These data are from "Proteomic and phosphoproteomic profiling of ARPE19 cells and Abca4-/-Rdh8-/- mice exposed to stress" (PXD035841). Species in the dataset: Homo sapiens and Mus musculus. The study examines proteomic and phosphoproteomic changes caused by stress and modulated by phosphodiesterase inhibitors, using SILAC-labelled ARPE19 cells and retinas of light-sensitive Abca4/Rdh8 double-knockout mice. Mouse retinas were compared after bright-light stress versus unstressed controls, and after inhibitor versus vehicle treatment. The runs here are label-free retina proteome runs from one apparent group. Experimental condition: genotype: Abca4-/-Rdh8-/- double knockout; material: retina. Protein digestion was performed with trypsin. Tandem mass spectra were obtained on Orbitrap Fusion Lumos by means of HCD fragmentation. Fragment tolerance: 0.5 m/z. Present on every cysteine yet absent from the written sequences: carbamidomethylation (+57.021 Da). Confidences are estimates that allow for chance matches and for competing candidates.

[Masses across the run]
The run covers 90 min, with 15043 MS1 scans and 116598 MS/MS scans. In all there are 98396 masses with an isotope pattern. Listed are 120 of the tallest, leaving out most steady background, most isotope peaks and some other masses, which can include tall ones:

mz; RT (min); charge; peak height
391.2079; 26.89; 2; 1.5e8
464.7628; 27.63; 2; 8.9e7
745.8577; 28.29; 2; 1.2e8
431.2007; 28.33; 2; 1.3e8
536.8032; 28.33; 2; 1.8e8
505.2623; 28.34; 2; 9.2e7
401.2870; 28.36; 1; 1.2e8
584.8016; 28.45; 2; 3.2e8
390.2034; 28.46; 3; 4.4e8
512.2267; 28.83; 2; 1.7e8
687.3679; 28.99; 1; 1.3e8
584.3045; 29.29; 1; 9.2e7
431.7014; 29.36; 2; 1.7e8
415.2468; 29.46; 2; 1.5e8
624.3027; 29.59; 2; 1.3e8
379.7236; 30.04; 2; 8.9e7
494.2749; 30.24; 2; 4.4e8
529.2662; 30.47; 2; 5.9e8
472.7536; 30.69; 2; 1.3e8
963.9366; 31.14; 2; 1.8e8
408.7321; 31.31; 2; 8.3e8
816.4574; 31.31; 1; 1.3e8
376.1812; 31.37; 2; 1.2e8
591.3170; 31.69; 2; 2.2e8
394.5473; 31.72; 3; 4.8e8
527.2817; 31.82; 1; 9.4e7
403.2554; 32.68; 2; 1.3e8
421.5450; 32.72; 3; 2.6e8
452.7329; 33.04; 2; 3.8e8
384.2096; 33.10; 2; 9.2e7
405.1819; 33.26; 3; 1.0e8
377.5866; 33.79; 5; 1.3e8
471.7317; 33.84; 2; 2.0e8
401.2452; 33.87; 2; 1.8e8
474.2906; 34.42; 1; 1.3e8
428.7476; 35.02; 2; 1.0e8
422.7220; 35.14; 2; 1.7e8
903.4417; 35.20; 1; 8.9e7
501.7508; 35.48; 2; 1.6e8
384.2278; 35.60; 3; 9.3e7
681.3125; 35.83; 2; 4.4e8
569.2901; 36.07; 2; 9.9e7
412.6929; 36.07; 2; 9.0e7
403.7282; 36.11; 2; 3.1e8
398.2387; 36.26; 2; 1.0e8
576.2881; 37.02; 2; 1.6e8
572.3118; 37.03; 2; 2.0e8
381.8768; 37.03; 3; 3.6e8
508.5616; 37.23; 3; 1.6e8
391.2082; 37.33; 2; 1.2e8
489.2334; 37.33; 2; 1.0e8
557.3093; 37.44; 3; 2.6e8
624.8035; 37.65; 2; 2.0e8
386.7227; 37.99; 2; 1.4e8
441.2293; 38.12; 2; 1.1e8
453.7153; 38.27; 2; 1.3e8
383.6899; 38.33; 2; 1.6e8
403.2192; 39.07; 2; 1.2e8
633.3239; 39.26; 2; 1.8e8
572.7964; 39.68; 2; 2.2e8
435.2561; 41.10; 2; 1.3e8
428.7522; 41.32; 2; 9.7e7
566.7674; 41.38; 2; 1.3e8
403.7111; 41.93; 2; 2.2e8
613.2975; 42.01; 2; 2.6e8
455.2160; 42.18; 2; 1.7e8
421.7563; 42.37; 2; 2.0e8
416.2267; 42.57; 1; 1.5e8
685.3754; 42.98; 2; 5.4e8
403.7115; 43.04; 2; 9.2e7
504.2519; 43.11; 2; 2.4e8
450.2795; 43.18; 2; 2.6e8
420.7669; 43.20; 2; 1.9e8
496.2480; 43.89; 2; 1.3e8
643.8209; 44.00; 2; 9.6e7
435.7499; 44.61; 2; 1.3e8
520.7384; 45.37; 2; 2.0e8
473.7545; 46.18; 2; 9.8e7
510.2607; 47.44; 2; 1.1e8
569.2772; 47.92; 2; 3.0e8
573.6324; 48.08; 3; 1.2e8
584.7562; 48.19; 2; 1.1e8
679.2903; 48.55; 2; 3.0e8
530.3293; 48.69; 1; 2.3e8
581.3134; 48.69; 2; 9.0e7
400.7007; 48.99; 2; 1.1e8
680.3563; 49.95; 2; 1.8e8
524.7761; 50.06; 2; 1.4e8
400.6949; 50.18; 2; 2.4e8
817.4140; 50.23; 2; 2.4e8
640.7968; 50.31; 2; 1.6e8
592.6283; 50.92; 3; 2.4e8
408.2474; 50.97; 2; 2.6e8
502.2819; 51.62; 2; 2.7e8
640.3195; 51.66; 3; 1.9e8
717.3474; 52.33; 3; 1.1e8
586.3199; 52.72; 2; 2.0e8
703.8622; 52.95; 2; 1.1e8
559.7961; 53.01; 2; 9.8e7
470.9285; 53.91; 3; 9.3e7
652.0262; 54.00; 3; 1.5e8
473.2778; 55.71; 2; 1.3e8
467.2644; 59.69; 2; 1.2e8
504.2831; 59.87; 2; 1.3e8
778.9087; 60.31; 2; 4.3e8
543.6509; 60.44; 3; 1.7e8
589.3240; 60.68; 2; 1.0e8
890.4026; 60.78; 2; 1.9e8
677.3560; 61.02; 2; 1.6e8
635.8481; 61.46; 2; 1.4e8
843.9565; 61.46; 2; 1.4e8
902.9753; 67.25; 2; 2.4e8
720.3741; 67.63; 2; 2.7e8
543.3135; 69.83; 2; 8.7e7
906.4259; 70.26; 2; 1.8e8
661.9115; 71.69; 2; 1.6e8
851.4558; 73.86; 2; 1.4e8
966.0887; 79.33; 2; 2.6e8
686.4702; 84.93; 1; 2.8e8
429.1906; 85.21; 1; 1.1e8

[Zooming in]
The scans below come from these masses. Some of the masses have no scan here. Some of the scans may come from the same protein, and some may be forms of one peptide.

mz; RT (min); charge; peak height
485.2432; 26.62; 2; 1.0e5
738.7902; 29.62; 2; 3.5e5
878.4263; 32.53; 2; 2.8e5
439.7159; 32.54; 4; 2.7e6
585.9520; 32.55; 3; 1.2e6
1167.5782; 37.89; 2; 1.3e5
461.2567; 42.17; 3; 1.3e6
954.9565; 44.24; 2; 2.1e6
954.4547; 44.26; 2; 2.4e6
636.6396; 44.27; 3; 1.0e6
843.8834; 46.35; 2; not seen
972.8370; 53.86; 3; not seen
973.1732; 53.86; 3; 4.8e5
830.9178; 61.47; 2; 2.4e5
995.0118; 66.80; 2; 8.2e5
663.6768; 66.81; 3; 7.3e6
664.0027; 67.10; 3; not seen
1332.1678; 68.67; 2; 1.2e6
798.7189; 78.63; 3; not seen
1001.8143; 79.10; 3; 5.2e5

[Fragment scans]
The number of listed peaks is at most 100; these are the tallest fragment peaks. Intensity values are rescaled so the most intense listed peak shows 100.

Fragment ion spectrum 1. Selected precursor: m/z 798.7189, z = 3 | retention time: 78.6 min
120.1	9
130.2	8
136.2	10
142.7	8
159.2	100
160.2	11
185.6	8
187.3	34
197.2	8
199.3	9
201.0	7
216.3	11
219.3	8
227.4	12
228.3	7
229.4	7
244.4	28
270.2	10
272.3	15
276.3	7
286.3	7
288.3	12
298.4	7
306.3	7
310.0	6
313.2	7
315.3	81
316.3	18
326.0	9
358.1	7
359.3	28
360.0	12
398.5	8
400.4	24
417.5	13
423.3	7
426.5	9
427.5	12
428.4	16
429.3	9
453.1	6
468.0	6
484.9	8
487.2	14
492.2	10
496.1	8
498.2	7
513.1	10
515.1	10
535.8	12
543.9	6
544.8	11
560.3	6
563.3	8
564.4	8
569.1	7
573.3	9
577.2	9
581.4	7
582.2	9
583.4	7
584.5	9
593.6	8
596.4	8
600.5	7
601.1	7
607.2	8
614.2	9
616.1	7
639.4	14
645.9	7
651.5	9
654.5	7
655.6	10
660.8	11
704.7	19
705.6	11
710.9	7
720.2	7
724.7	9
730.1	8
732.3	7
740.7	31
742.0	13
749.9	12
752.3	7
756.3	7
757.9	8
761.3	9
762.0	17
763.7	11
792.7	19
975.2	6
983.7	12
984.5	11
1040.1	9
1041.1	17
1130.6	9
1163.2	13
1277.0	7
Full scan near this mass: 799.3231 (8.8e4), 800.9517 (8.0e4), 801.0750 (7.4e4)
Proposed sequence: AGWLDSELNMFTHQYLQPSR with an M+1 precursor, probability 0.70 or AGWLDSELNMFTHQ[Deamidated]YLQPSR, probability 0.15
Either deamidation, or the instrument picked a heavier isotope.
Protein: Mitofusin-2 (Mfn2, Q80U63)
Peak labels (best match): 159.2 is immonium W | 315.3 is b3 | 359.3 is y3 | 792.7 is precursor-H2O³⁺ | 704.7 is y11²⁺ | 428.4 is b4 | 487.2 is y4 | 983.7 is y16²⁺ | 763.7 is y6 | 136.2 is immonium Y | 1040.1 is y17²⁺ | 120.1 is immonium F | 426.5 is y10³⁺ | 600.5 is y5 | 583.4 is y5-NH3

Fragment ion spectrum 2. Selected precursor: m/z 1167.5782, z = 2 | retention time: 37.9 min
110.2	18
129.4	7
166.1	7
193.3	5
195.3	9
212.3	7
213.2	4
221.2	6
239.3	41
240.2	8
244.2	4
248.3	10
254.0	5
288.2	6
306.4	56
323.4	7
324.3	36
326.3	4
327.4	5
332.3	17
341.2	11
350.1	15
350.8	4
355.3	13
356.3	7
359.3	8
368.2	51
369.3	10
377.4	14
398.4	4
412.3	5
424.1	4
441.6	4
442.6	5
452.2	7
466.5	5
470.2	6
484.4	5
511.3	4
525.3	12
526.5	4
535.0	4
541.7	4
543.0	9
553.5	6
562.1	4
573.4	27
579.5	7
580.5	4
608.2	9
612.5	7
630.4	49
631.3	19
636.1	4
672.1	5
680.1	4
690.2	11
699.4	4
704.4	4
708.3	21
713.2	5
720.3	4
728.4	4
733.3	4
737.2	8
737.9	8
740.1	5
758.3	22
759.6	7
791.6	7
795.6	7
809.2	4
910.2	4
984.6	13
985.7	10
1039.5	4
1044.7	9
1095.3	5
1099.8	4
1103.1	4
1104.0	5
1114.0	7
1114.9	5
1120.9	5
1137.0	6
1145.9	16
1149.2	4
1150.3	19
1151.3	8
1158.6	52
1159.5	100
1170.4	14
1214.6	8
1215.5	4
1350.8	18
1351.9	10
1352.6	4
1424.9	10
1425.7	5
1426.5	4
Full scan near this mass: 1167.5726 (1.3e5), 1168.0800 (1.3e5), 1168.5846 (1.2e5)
Proposed sequence: HTEPNETTPLTEPEKGPVETK, probability 0.99
Protein: a variant or close relative of Neural cell adhesion molecule 1 (Ncam1, P13595)
Peak labels: 1159.5 is precursor-NH3²⁺ | 1158.6 is precursor-H2O²⁺ | 368.2 is b3 | 630.4 is y6 | 239.3 is b2 | 573.4 is y5 | 758.3 is y7 | 708.3 is b6 | 631.3 is y6 M+1 | 1350.8 is b12 | 350.1 is b3-H2O | 377.4 is y3 | 984.6 is y9 | 690.2 is b6-H2O | 985.7 is y9 M+1 | 248.3 is y2 | 1424.9 is y13 | 369.3 is b3 M+1 | 1351.9 is b12 M+1 | 608.2 is y11²⁺ | 359.3 is y3-H2O | 1214.6 is y11 | 579.5 is b5 | 612.5 is y6-H2O | 221.2 is b2-H2O | 1215.5 is y11 M+1

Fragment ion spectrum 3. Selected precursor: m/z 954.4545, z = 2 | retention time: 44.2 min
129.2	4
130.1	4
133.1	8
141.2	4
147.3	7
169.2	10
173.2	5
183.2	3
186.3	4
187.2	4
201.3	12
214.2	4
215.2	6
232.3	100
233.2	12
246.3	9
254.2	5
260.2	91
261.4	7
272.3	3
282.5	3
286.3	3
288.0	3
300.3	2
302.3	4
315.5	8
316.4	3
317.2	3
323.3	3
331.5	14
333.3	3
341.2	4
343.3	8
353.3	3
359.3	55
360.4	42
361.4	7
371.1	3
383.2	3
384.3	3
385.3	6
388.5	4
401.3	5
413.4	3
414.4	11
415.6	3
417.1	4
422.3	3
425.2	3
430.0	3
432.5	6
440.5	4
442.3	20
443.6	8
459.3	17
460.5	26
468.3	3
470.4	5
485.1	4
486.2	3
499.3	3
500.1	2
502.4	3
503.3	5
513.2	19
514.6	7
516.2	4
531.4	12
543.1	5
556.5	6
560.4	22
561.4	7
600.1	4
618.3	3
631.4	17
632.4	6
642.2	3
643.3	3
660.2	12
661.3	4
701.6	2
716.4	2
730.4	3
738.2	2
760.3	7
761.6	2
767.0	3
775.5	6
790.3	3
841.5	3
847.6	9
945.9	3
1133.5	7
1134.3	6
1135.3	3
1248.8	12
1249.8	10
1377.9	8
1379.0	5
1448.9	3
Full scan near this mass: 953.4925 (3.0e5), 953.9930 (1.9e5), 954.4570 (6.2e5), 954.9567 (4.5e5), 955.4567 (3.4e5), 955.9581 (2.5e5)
Proposed sequence: CVVTAEDGTQSEATVNVK, probability 0.99
Protein: Neural cell adhesion molecule 1 (Ncam1, P13595)
Peak labels: 232.3 is a2 | 260.2 is b2 | 359.3 is b3 | 360.4 is y3 | 460.5 is b4 | 560.4 is y5 | 442.3 is b4-H2O | 513.2 is b5-H2O | 631.4 is y6 | 459.3 is y4 | 531.4 is b5 | 660.2 is b6 | 1248.8 is y12 | 1249.8 is y12 M+1 | 847.6 is y8 | 246.3 is y2 | 343.3 is y3-NH3 | 1377.9 is y13 | 133.1 is a1 | 147.3 is y1 | 561.4 is y5 M+1 | 361.4 is y3 M+1 | 503.3 is a5 | 1379.0 is y13 M+1 | 341.2 is b3-H2O | 661.3 is b6 M+1 | 1448.9 is y14

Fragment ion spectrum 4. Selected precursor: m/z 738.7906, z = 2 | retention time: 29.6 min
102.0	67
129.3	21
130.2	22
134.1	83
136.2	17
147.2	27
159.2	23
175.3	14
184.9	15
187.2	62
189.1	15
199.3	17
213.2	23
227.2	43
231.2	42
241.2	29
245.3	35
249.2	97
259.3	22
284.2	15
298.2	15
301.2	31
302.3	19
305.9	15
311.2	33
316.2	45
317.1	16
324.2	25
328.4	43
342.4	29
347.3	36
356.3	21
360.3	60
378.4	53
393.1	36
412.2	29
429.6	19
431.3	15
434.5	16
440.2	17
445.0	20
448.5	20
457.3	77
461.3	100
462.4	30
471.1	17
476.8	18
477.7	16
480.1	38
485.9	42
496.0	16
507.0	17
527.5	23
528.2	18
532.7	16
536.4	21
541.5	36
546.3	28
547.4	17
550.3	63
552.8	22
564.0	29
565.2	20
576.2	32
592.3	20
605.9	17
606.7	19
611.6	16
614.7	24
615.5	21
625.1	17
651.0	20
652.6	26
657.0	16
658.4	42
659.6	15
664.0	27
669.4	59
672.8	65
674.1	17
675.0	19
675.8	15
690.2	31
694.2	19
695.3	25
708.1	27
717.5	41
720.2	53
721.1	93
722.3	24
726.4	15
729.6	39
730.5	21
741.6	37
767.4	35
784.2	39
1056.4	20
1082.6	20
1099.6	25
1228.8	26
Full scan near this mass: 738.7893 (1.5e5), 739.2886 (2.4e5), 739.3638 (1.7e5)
Proposed sequence: [Carbamyl]-KREPDDEGEEDD, probability 0.55 or K[Carbamyl]REPDDEGEEDD, probability 0.30
The peaks do not settle the modification site.
Protein: Acidic leucine-rich nuclear phosphoprotein 32 family member A (Anp32a, O35381)
Peak labels (best match): 249.2 is y2 | 134.1 is y1 | 457.3 is b3 | 669.4 is b5 | 378.4 is y3 | 328.4 is b2 | 729.6 is precursor-H2O²⁺ | 784.2 is b6 | 311.2 is b2-NH3 | 546.3 is y5-H2O | 1099.6 is b9 | 536.4 is b4-H2O | 440.2 is b3-NH3

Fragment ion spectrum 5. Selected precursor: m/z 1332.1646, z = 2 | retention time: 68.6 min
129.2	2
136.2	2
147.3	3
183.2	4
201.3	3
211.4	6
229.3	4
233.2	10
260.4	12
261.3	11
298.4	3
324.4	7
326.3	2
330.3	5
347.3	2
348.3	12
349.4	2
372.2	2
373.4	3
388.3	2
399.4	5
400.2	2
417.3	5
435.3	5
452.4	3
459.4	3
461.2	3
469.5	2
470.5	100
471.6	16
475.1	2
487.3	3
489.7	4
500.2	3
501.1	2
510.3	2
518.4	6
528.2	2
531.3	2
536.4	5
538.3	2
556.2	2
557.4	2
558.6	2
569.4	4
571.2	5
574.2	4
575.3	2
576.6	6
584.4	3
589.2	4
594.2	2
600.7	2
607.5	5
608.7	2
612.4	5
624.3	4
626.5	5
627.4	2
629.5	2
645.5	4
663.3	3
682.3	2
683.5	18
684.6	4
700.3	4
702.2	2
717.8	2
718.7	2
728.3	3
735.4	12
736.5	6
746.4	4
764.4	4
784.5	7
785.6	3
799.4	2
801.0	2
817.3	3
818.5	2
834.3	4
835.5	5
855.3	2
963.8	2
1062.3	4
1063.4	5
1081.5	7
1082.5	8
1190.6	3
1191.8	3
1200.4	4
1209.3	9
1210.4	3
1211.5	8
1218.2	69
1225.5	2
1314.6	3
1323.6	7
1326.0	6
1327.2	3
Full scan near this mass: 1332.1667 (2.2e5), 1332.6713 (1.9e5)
Proposed sequence: VEPYSSTAQVQFDEPEATGGVPILK with an M+1 precursor, probability 0.65 or VEPYSSTAQVQ[Deamidated]FDEPEATGGVPILK, probability 0.20 or VEPYSSTAQ[Deamidated]VQFDEPEATGGVPILK, probability 0.05
Protein: Neural cell adhesion molecule 1 (Ncam1, P13595)
Peak labels (best match): 470.5 is y4 | 683.5 is y7 | 471.6 is y4 M+1 | 260.4 is y2 | 1326.0 is y13 | 576.6 is b5 | 211.4 is b2-H2O | 835.5 is b8 | 626.5 is y6 | 569.4 is y5 | 746.4 is b7-H2O | 684.6 is y7 M+1 | 645.5 is b6-H2O | 229.3 is b2 | 764.4 is b7 | 373.4 is y3 | 201.3 is a2 | 298.4 is a3 | 147.3 is y1 | 136.2 is immonium Y | 326.3 is b3 | 627.4 is y6 M+1

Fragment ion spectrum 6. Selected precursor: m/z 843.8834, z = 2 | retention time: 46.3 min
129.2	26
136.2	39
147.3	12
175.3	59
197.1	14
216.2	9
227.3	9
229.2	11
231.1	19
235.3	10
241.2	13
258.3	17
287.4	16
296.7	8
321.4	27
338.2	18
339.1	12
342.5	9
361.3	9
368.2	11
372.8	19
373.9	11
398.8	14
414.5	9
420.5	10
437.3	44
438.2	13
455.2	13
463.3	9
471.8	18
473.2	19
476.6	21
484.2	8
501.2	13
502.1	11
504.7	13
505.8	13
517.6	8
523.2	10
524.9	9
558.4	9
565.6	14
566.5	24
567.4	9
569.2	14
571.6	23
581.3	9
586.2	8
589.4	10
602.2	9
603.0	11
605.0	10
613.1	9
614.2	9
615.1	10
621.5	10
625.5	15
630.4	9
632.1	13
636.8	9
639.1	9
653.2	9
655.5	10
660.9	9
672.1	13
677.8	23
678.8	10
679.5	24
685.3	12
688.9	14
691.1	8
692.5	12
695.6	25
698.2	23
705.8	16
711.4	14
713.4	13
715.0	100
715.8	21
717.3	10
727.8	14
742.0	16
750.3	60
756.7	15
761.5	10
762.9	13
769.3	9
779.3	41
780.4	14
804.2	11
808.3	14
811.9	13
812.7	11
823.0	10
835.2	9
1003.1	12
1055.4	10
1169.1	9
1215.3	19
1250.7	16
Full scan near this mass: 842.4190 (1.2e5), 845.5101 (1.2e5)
Proposed sequence: EEGRYDEEIEVYR, probability 0.99
Protein: Transmembrane protein 201 (Tmem201, A2A8U2)
Peak labels: 715.0 is y11²⁺ | 750.3 is b6 | 175.3 is y1 | 437.3 is y3 | 779.3 is y12²⁺ | 136.2 is immonium Y | 679.5 is y5 | 231.1 is a2 | 338.2 is y2 | 808.3 is y6 | 241.2 is b2-H2O | 455.2 is b4-NH3 | 438.2 is y3 M+1

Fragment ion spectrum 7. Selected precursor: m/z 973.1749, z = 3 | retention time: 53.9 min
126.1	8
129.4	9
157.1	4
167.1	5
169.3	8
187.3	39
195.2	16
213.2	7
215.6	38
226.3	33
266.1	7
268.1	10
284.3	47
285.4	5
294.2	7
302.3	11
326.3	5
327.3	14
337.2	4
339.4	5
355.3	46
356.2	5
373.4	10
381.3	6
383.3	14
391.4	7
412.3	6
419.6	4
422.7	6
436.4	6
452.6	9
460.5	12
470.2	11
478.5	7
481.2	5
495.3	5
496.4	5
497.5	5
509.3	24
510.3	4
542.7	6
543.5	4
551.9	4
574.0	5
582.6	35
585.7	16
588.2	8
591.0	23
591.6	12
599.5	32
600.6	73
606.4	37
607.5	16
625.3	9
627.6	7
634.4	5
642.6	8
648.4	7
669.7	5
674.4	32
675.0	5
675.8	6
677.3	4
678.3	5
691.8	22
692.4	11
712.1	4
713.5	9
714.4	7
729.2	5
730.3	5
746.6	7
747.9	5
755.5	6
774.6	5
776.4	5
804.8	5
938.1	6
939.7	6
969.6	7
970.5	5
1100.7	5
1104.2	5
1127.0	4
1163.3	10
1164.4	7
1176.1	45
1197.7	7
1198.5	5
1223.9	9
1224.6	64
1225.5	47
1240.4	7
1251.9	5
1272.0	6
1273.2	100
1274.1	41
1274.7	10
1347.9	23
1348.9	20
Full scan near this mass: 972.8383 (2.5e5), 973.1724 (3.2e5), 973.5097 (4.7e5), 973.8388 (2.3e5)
Proposed sequence: DVSAPPPVSKPPAPTQ[Deamidated]PSPQPQIPCPAR, probability 0.40 or DVSAPPPVSKPPAPTQPSPQPQIPCPAR with an M+1 precursor, probability 0.15 or DVSAPPPVSKPPAPTQPSPQPQ[Deamidated]IPCPAR, probability 0.15 or DVSAPPPVSKPPAPTQPSPQ[Deamidated]PQIPCPAR, probability 0.10
Protein: Pyruvate dehydrogenase protein X component, mitochondrial (Pdhx, Q8BKZ9), if the peptide is right
Peak labels (best match): 1273.2 is y24²⁺ | 600.6 is y5 | 1224.6 is y23²⁺ | 284.3 is b3-H2O or b6²⁺ | 355.3 is b4-H2O | 1176.1 is y22²⁺ | 187.3 is a2 | 582.6 is y5-H2O or y10²⁺ | 1347.9 is y12 | 1348.9 is y12 M+1 | 302.3 is b3 | 470.2 is y8²⁺ or b5 | 373.4 is b4 | 713.5 is y6 | 356.2 is b4-H2O M+1

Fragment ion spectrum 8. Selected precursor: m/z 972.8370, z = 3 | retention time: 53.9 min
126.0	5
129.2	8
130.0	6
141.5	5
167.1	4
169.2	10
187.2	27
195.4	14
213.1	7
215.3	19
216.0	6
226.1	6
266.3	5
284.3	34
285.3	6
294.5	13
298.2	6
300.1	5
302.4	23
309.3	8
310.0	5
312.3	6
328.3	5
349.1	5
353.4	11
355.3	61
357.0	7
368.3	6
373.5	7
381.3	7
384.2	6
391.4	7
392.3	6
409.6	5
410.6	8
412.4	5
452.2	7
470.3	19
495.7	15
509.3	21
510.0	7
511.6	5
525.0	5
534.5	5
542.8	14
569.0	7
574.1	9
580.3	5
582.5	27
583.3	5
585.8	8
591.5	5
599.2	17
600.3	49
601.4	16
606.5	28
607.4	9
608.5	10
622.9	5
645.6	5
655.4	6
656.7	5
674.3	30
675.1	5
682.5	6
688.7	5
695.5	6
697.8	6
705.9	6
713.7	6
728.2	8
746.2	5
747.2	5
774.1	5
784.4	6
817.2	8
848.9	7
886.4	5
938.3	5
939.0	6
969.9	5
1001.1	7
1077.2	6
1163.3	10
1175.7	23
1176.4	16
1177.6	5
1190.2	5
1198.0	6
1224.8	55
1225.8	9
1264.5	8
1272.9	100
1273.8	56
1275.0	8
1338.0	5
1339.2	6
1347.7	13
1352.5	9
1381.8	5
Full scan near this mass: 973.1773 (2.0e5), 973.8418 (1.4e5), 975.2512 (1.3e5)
Proposed sequence: DVSAPPPVSKPPAPTQPSPQPQIPCPAR, probability 0.90
Protein: Pyruvate dehydrogenase protein X component, mitochondrial (Pdhx, Q8BKZ9)
Peak labels: 1272.9 is y24²⁺ | 355.3 is b4-H2O | 600.3 is y5 | 284.3 is b6²⁺ | 674.3 is y12²⁺ | 582.5 is y10²⁺ | 187.2 is a2 | 1175.7 is y22²⁺ | 470.3 is b5 | 215.3 is b2 | 601.4 is y5 M+1 | 1347.7 is y12 | 452.2 is b5-H2O

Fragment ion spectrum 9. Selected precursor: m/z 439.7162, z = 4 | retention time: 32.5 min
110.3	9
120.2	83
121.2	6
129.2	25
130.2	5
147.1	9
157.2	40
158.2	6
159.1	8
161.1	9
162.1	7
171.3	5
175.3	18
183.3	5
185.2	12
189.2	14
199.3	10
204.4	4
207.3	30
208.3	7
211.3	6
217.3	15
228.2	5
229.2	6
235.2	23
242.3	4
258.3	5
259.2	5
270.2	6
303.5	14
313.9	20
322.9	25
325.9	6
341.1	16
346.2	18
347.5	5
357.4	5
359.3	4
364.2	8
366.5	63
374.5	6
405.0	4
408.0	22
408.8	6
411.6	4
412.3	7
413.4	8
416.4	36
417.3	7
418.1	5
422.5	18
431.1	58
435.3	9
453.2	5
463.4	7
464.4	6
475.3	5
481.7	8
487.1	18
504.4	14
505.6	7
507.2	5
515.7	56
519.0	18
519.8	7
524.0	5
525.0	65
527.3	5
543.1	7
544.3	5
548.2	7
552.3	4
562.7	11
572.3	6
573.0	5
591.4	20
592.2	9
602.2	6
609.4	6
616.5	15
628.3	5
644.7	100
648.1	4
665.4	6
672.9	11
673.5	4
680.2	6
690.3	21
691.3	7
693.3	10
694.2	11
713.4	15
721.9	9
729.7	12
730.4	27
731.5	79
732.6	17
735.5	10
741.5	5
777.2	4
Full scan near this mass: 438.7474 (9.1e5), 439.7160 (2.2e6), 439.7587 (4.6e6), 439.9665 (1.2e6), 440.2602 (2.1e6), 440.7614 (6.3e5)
Proposed sequence: ALLNNSHYYHMAHGK, probability 0.90 or KEGTGSTATSSSSTAGAAGK, probability 0.05
Different peptides fit this precursor.
Protein: Dihydrolipoyl dehydrogenase, mitochondrial (Dld, O08749)
Peak labels (best match): 525.0 is y13³⁺ | 157.2 is a2 | 487.1 is y12³⁺ | 422.5 is y7²⁺ | 341.1 is y3 | 185.2 is b2 | 729.7 is y12²⁺ | 672.9 is y11²⁺ or b11²⁺ | 435.3 is precursor-H2O⁴⁺ | 147.1 is y1 | 270.2 is a3

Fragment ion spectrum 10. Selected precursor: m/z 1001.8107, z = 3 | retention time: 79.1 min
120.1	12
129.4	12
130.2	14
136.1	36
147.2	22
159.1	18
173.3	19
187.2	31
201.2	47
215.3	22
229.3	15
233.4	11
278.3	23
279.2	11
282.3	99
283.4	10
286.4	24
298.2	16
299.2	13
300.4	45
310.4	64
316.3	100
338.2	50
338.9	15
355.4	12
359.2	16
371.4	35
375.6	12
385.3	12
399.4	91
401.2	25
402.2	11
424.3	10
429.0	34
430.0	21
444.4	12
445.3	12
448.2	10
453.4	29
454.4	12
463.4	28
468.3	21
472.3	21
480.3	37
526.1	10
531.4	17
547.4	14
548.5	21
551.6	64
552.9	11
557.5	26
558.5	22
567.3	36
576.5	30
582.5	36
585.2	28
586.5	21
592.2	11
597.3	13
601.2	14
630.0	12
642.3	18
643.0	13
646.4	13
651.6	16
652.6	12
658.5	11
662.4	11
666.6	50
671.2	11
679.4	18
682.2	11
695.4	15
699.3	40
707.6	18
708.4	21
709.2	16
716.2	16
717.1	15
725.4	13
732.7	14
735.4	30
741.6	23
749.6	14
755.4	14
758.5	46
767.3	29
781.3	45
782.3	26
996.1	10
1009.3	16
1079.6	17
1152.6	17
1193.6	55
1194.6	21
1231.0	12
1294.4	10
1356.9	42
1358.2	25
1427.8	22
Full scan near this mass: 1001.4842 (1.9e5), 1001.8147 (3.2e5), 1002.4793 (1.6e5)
Proposed sequence: ISVVWNDDDSSTLTIYNANIDDAGIYK with an M+1 precursor, probability 0.65 or ISVVWN[Deamidated]DDDSSTLTIYNANIDDAGIYK, probability 0.15
Protein: Neural cell adhesion molecule 1 (Ncam1, P13595), if the peptide is right
Peak labels (best match): 282.3 is b3-H2O | 399.4 is b4 | 551.6 is y5 | 310.4 is y2 | 1193.6 is y11 | 666.6 is y6 | 201.2 is b2 | 758.5 is b14-H2O²⁺ | 781.3 is y7 | 300.4 is b3 | 1356.9 is y12 | 699.3 is b6 | 480.3 is y4 | 136.1 is immonium Y | 735.4 is y13²⁺ | 463.4 is y4-NH3 | 782.3 is y7 M+1 | 147.2 is y1 | 1194.6 is y11 M+1 | 173.3 is a2 | 159.1 is immonium W | 1152.6 is y21²⁺ | 1079.6 is y10 | 130.2 is y1-NH3

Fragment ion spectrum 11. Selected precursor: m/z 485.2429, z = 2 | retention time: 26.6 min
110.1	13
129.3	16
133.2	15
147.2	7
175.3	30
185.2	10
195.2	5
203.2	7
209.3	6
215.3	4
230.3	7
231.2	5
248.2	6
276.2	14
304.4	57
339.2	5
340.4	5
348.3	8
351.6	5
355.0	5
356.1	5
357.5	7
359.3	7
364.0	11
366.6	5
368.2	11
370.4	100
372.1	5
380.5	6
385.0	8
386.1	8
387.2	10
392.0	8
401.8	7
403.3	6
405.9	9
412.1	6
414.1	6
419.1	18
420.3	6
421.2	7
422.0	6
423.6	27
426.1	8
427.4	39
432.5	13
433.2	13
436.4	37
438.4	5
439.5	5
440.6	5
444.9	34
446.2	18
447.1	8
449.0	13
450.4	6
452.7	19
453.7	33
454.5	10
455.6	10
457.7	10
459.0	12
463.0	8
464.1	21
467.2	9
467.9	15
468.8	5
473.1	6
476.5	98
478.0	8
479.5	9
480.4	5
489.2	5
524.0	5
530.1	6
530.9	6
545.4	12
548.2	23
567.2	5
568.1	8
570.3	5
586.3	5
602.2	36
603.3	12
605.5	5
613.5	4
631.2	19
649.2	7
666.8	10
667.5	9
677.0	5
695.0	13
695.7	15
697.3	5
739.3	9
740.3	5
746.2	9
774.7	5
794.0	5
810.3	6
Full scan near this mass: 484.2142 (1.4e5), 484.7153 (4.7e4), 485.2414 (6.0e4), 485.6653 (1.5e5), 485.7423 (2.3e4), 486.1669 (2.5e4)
Proposed sequence: TEHGVAAER, probability 0.95
Protein: Acyl-coenzyme A thioesterase 11 (Acot11, Q8VHQ9)
Peak labels: 370.4 is y7²⁺ | 476.5 is precursor-H2O²⁺ | 304.4 is y2 | 602.2 is y6 | 175.3 is y1 | 110.1 is immonium H | 545.4 is y5 | 603.3 is y6 M+1 | 368.2 is b3 | 739.3 is y7 | 203.2 is a2 | 740.3 is y7 M+1

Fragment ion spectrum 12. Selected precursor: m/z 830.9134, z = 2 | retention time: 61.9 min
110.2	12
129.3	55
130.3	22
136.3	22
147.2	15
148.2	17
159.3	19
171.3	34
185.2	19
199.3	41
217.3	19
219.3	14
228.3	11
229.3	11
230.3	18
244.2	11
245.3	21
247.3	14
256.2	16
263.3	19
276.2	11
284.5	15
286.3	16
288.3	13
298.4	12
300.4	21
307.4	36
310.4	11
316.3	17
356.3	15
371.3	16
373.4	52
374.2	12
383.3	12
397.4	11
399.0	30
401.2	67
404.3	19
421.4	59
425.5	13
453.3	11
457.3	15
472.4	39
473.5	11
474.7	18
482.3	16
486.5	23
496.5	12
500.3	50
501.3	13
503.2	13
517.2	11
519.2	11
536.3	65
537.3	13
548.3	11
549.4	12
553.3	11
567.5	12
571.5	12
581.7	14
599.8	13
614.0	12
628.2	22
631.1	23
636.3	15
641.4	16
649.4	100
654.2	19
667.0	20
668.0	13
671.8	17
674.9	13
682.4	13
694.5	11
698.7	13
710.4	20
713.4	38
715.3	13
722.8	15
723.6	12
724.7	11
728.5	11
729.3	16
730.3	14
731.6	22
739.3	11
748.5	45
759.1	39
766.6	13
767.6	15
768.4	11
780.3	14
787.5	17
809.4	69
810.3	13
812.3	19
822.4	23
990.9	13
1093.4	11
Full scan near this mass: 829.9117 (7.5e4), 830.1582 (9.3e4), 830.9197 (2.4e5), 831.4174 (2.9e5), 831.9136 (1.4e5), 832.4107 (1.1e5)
Proposed sequence: TPSDVK[Carbamyl]ELVLDNCK, probability 0.90
Protein: Acidic leucine-rich nuclear phosphoprotein 32 family member A (Anp32a, O35381)
Peak labels: 649.4 is y5 | 401.2 is b4 | 536.3 is y4 | 421.4 is y3 | 129.3 is y1-H2O | 373.4 is a4 | 500.3 is b5 | 748.5 is y6 | 199.3 is b2 | 472.4 is a5 | 307.4 is y2 | 171.3 is a2 | 482.3 is b5-H2O | 286.3 is b3 | 147.2 is y1 | 501.3 is b5 M+1 | 537.3 is y4 M+1 | 383.3 is b4-H2O

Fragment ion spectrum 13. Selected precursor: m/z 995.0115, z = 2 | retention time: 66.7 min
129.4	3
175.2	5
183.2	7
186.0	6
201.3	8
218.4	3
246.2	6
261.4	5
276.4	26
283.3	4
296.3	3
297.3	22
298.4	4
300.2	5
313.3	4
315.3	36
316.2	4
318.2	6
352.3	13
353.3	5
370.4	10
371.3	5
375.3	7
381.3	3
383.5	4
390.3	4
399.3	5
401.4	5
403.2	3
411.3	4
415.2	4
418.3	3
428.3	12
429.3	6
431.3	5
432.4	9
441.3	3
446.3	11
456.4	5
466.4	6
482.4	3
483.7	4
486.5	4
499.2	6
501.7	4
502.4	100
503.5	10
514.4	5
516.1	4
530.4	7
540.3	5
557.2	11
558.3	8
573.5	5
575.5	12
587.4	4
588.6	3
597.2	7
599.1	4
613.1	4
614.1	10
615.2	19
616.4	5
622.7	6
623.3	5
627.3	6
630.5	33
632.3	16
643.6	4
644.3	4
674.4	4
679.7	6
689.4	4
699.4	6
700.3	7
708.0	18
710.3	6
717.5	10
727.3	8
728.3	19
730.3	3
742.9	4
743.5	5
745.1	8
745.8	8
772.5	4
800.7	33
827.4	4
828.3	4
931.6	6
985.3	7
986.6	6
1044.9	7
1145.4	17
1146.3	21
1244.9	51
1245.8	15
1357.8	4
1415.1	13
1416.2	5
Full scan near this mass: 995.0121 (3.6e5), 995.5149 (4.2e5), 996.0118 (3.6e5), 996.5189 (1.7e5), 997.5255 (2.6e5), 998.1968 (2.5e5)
Proposed sequence: EANMEGIVTIMGLKPETR, probability 0.99
Protein: Neural cell adhesion molecule 1 (Ncam1, P13595)
Peak labels: 502.4 is y4 | 1244.9 is y11 | 315.3 is b3 | 630.5 is y5 | 800.7 is y7 | 276.4 is y2 | 297.3 is b3-H2O | 615.2 is b6-NH3 | 728.3 is b7-NH3 | 708.0 is y13²⁺ | 632.3 is b6 | 1245.8 is y11 M+1 | 1415.1 is y13 | 575.5 is b5 | 428.3 is b4-H2O | 446.3 is b4 | 557.2 is b5-H2O | 503.5 is y4 M+1 | 614.1 is y11-H2O²⁺ or b6-H2O | 717.5 is a7 | 727.3 is b7-H2O | 201.3 is b2 | 183.2 is b2-H2O | 931.6 is y8 | 1416.2 is y13 M+1 | 616.4 is b6-NH3 M+1 | 743.5 is y6 | 175.2 is y1 | 418.3 is a4

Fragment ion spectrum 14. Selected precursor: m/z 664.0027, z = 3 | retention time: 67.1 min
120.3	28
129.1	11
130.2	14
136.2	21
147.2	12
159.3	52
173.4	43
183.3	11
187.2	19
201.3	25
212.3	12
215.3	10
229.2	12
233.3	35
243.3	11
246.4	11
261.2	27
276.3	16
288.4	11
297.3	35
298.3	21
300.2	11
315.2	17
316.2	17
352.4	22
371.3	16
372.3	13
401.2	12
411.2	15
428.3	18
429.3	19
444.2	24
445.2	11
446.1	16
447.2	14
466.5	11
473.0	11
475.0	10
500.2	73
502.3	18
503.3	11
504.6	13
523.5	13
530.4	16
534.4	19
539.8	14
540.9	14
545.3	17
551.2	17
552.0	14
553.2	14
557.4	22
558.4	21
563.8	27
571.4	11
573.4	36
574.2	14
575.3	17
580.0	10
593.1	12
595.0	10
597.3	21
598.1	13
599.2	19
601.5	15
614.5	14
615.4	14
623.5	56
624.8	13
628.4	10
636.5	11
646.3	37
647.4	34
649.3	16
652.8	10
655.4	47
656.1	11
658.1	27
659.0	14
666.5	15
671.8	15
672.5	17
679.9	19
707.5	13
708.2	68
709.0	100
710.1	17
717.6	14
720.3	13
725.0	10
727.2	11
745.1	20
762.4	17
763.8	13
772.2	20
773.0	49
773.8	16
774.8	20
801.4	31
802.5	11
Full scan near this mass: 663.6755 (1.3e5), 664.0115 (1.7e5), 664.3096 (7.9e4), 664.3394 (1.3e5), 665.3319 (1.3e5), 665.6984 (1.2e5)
Relative to scan 13, the neutral mass is about 0.98 Da heavier. Recurring here: scan 13's b3, b4, b5 and y13²⁺.
Proposed sequence: EANMEGIVTIMGLKPETR[Deamidated], probability 0.55
Protein: Neural cell adhesion molecule 1 (Ncam1, P13595), if the peptide is right
Peak labels: 708.2 is y13²⁺ | 623.5 is y11²⁺ | 773.0 is y14²⁺ | 801.4 is y7 | 679.9 is y12²⁺ | 315.2 is b3 | 575.3 is b5 | 446.1 is b4 | 523.5 is y9²⁺ | 802.5 is y7 M+1

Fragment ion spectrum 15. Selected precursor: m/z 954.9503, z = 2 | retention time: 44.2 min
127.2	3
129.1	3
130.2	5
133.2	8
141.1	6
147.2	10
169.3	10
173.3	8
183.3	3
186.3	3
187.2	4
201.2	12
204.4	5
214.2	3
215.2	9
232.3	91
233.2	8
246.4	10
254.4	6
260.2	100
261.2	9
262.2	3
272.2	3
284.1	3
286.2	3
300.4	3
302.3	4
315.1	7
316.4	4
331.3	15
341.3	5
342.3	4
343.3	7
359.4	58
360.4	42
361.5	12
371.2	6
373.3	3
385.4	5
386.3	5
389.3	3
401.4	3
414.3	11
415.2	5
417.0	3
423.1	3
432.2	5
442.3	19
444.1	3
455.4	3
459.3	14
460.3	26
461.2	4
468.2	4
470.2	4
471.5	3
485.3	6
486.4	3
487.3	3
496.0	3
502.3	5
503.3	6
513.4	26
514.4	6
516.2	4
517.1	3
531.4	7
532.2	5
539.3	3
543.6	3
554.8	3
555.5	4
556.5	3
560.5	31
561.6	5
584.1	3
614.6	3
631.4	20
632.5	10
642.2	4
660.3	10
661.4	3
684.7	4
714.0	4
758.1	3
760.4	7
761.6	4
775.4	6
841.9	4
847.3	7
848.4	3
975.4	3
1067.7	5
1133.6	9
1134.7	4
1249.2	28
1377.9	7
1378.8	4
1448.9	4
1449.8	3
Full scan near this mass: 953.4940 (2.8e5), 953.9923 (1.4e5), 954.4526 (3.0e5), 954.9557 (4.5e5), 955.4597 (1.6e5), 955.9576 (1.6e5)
Proposed sequence: CVVTAEDGTQSEATVNVK with an M+1 precursor, probability 0.55 or CVVTAEDGTQ[Deamidated]SEATVNVK, probability 0.25
Either deamidation, or the instrument picked a heavier isotope.
Protein: Neural cell adhesion molecule 1 (Ncam1, P13595), if the peptide is right
Peak labels (best match): 260.2 is b2 | 232.3 is a2 | 359.4 is b3 | 560.5 is y5 | 460.3 is b4 | 513.4 is b5-H2O | 631.4 is y6 | 442.3 is b4-H2O or y4-NH3 | 331.3 is a3 | 459.3 is y4 | 660.3 is b6 | 632.5 is y6 M+1 | 147.2 is y1 | 246.4 is y2 | 1133.6 is y11 | 133.2 is a1 | 343.3 is y3-NH3 | 760.4 is y7 | 531.4 is b5 | 514.4 is b5-H2O M+1 | 503.3 is a5 | 775.4 is b7 | 561.6 is y5 M+1 | 432.2 is a4 | 130.2 is y1-NH3 | 341.3 is b3-H2O | 761.6 is y7 M+1 | 1134.7 is y11 M+1 | 461.2 is b4 M+1 | 661.4 is b6 M+1 | 129.1 is y1-H2O

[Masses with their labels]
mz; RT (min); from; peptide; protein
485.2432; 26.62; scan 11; TEHGVAAER; Acot11
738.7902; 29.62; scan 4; [Carbamyl]-KREPDDEGEEDD (site uncertain); Anp32a
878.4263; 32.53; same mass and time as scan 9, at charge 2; ALLNNSHYYHMAHGK; Dld
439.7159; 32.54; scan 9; ALLNNSHYYHMAHGK; Dld
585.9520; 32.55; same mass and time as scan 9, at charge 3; ALLNNSHYYHMAHGK; Dld
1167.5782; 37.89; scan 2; HTEPNETTPLTEPEKGPVETK; a variant or close relative of Ncam1
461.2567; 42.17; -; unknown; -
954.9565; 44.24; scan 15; CVVTAEDGTQSEATVNVK with an M+1 precursor (uncertain); Ncam1, if the peptide is right
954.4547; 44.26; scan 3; CVVTAEDGTQSEATVNVK; Ncam1
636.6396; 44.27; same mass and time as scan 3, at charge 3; CVVTAEDGTQSEATVNVK; Ncam1
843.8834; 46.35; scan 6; EEGRYDEEIEVYR; Tmem201
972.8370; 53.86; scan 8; DVSAPPPVSKPPAPTQPSPQPQIPCPAR; Pdhx
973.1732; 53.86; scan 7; DVSAPPPVSKPPAPTQ[Deamidated]PSPQPQIPCPAR (only a guess); Pdhx, if the peptide is right
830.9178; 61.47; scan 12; TPSDVK[Carbamyl]ELVLDNCK; Anp32a
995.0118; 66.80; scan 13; EANMEGIVTIMGLKPETR; Ncam1
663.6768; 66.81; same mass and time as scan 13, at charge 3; EANMEGIVTIMGLKPETR; Ncam1
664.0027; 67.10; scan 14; EANMEGIVTIMGLKPETR[Deamidated] (uncertain); Ncam1, if the peptide is right
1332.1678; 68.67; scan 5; VEPYSSTAQVQFDEPEATGGVPILK with an M+1 precursor (modification uncertain); Ncam1
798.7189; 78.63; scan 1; AGWLDSELNMFTHQYLQPSR with an M+1 precursor (uncertain); Mfn2
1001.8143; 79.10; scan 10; ISVVWNDDDSSTLTIYNANIDDAGIYK with an M+1 precursor (uncertain); Ncam1, if the peptide is right

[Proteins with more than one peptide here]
- Scans 2, 3, 5 and 13: 4 peptides of Neural cell adhesion molecule 1 (Ncam1, P13595) or of its close relatives. Scans 10, 14 and 15 may belong here too.
- Scans 4 and 12: 2 peptides of Acidic leucine-rich nuclear phosphoprotein 32 family member A (Anp32a, O35381). These scans cover residues 15-28 and 236-247 of its 247 residues.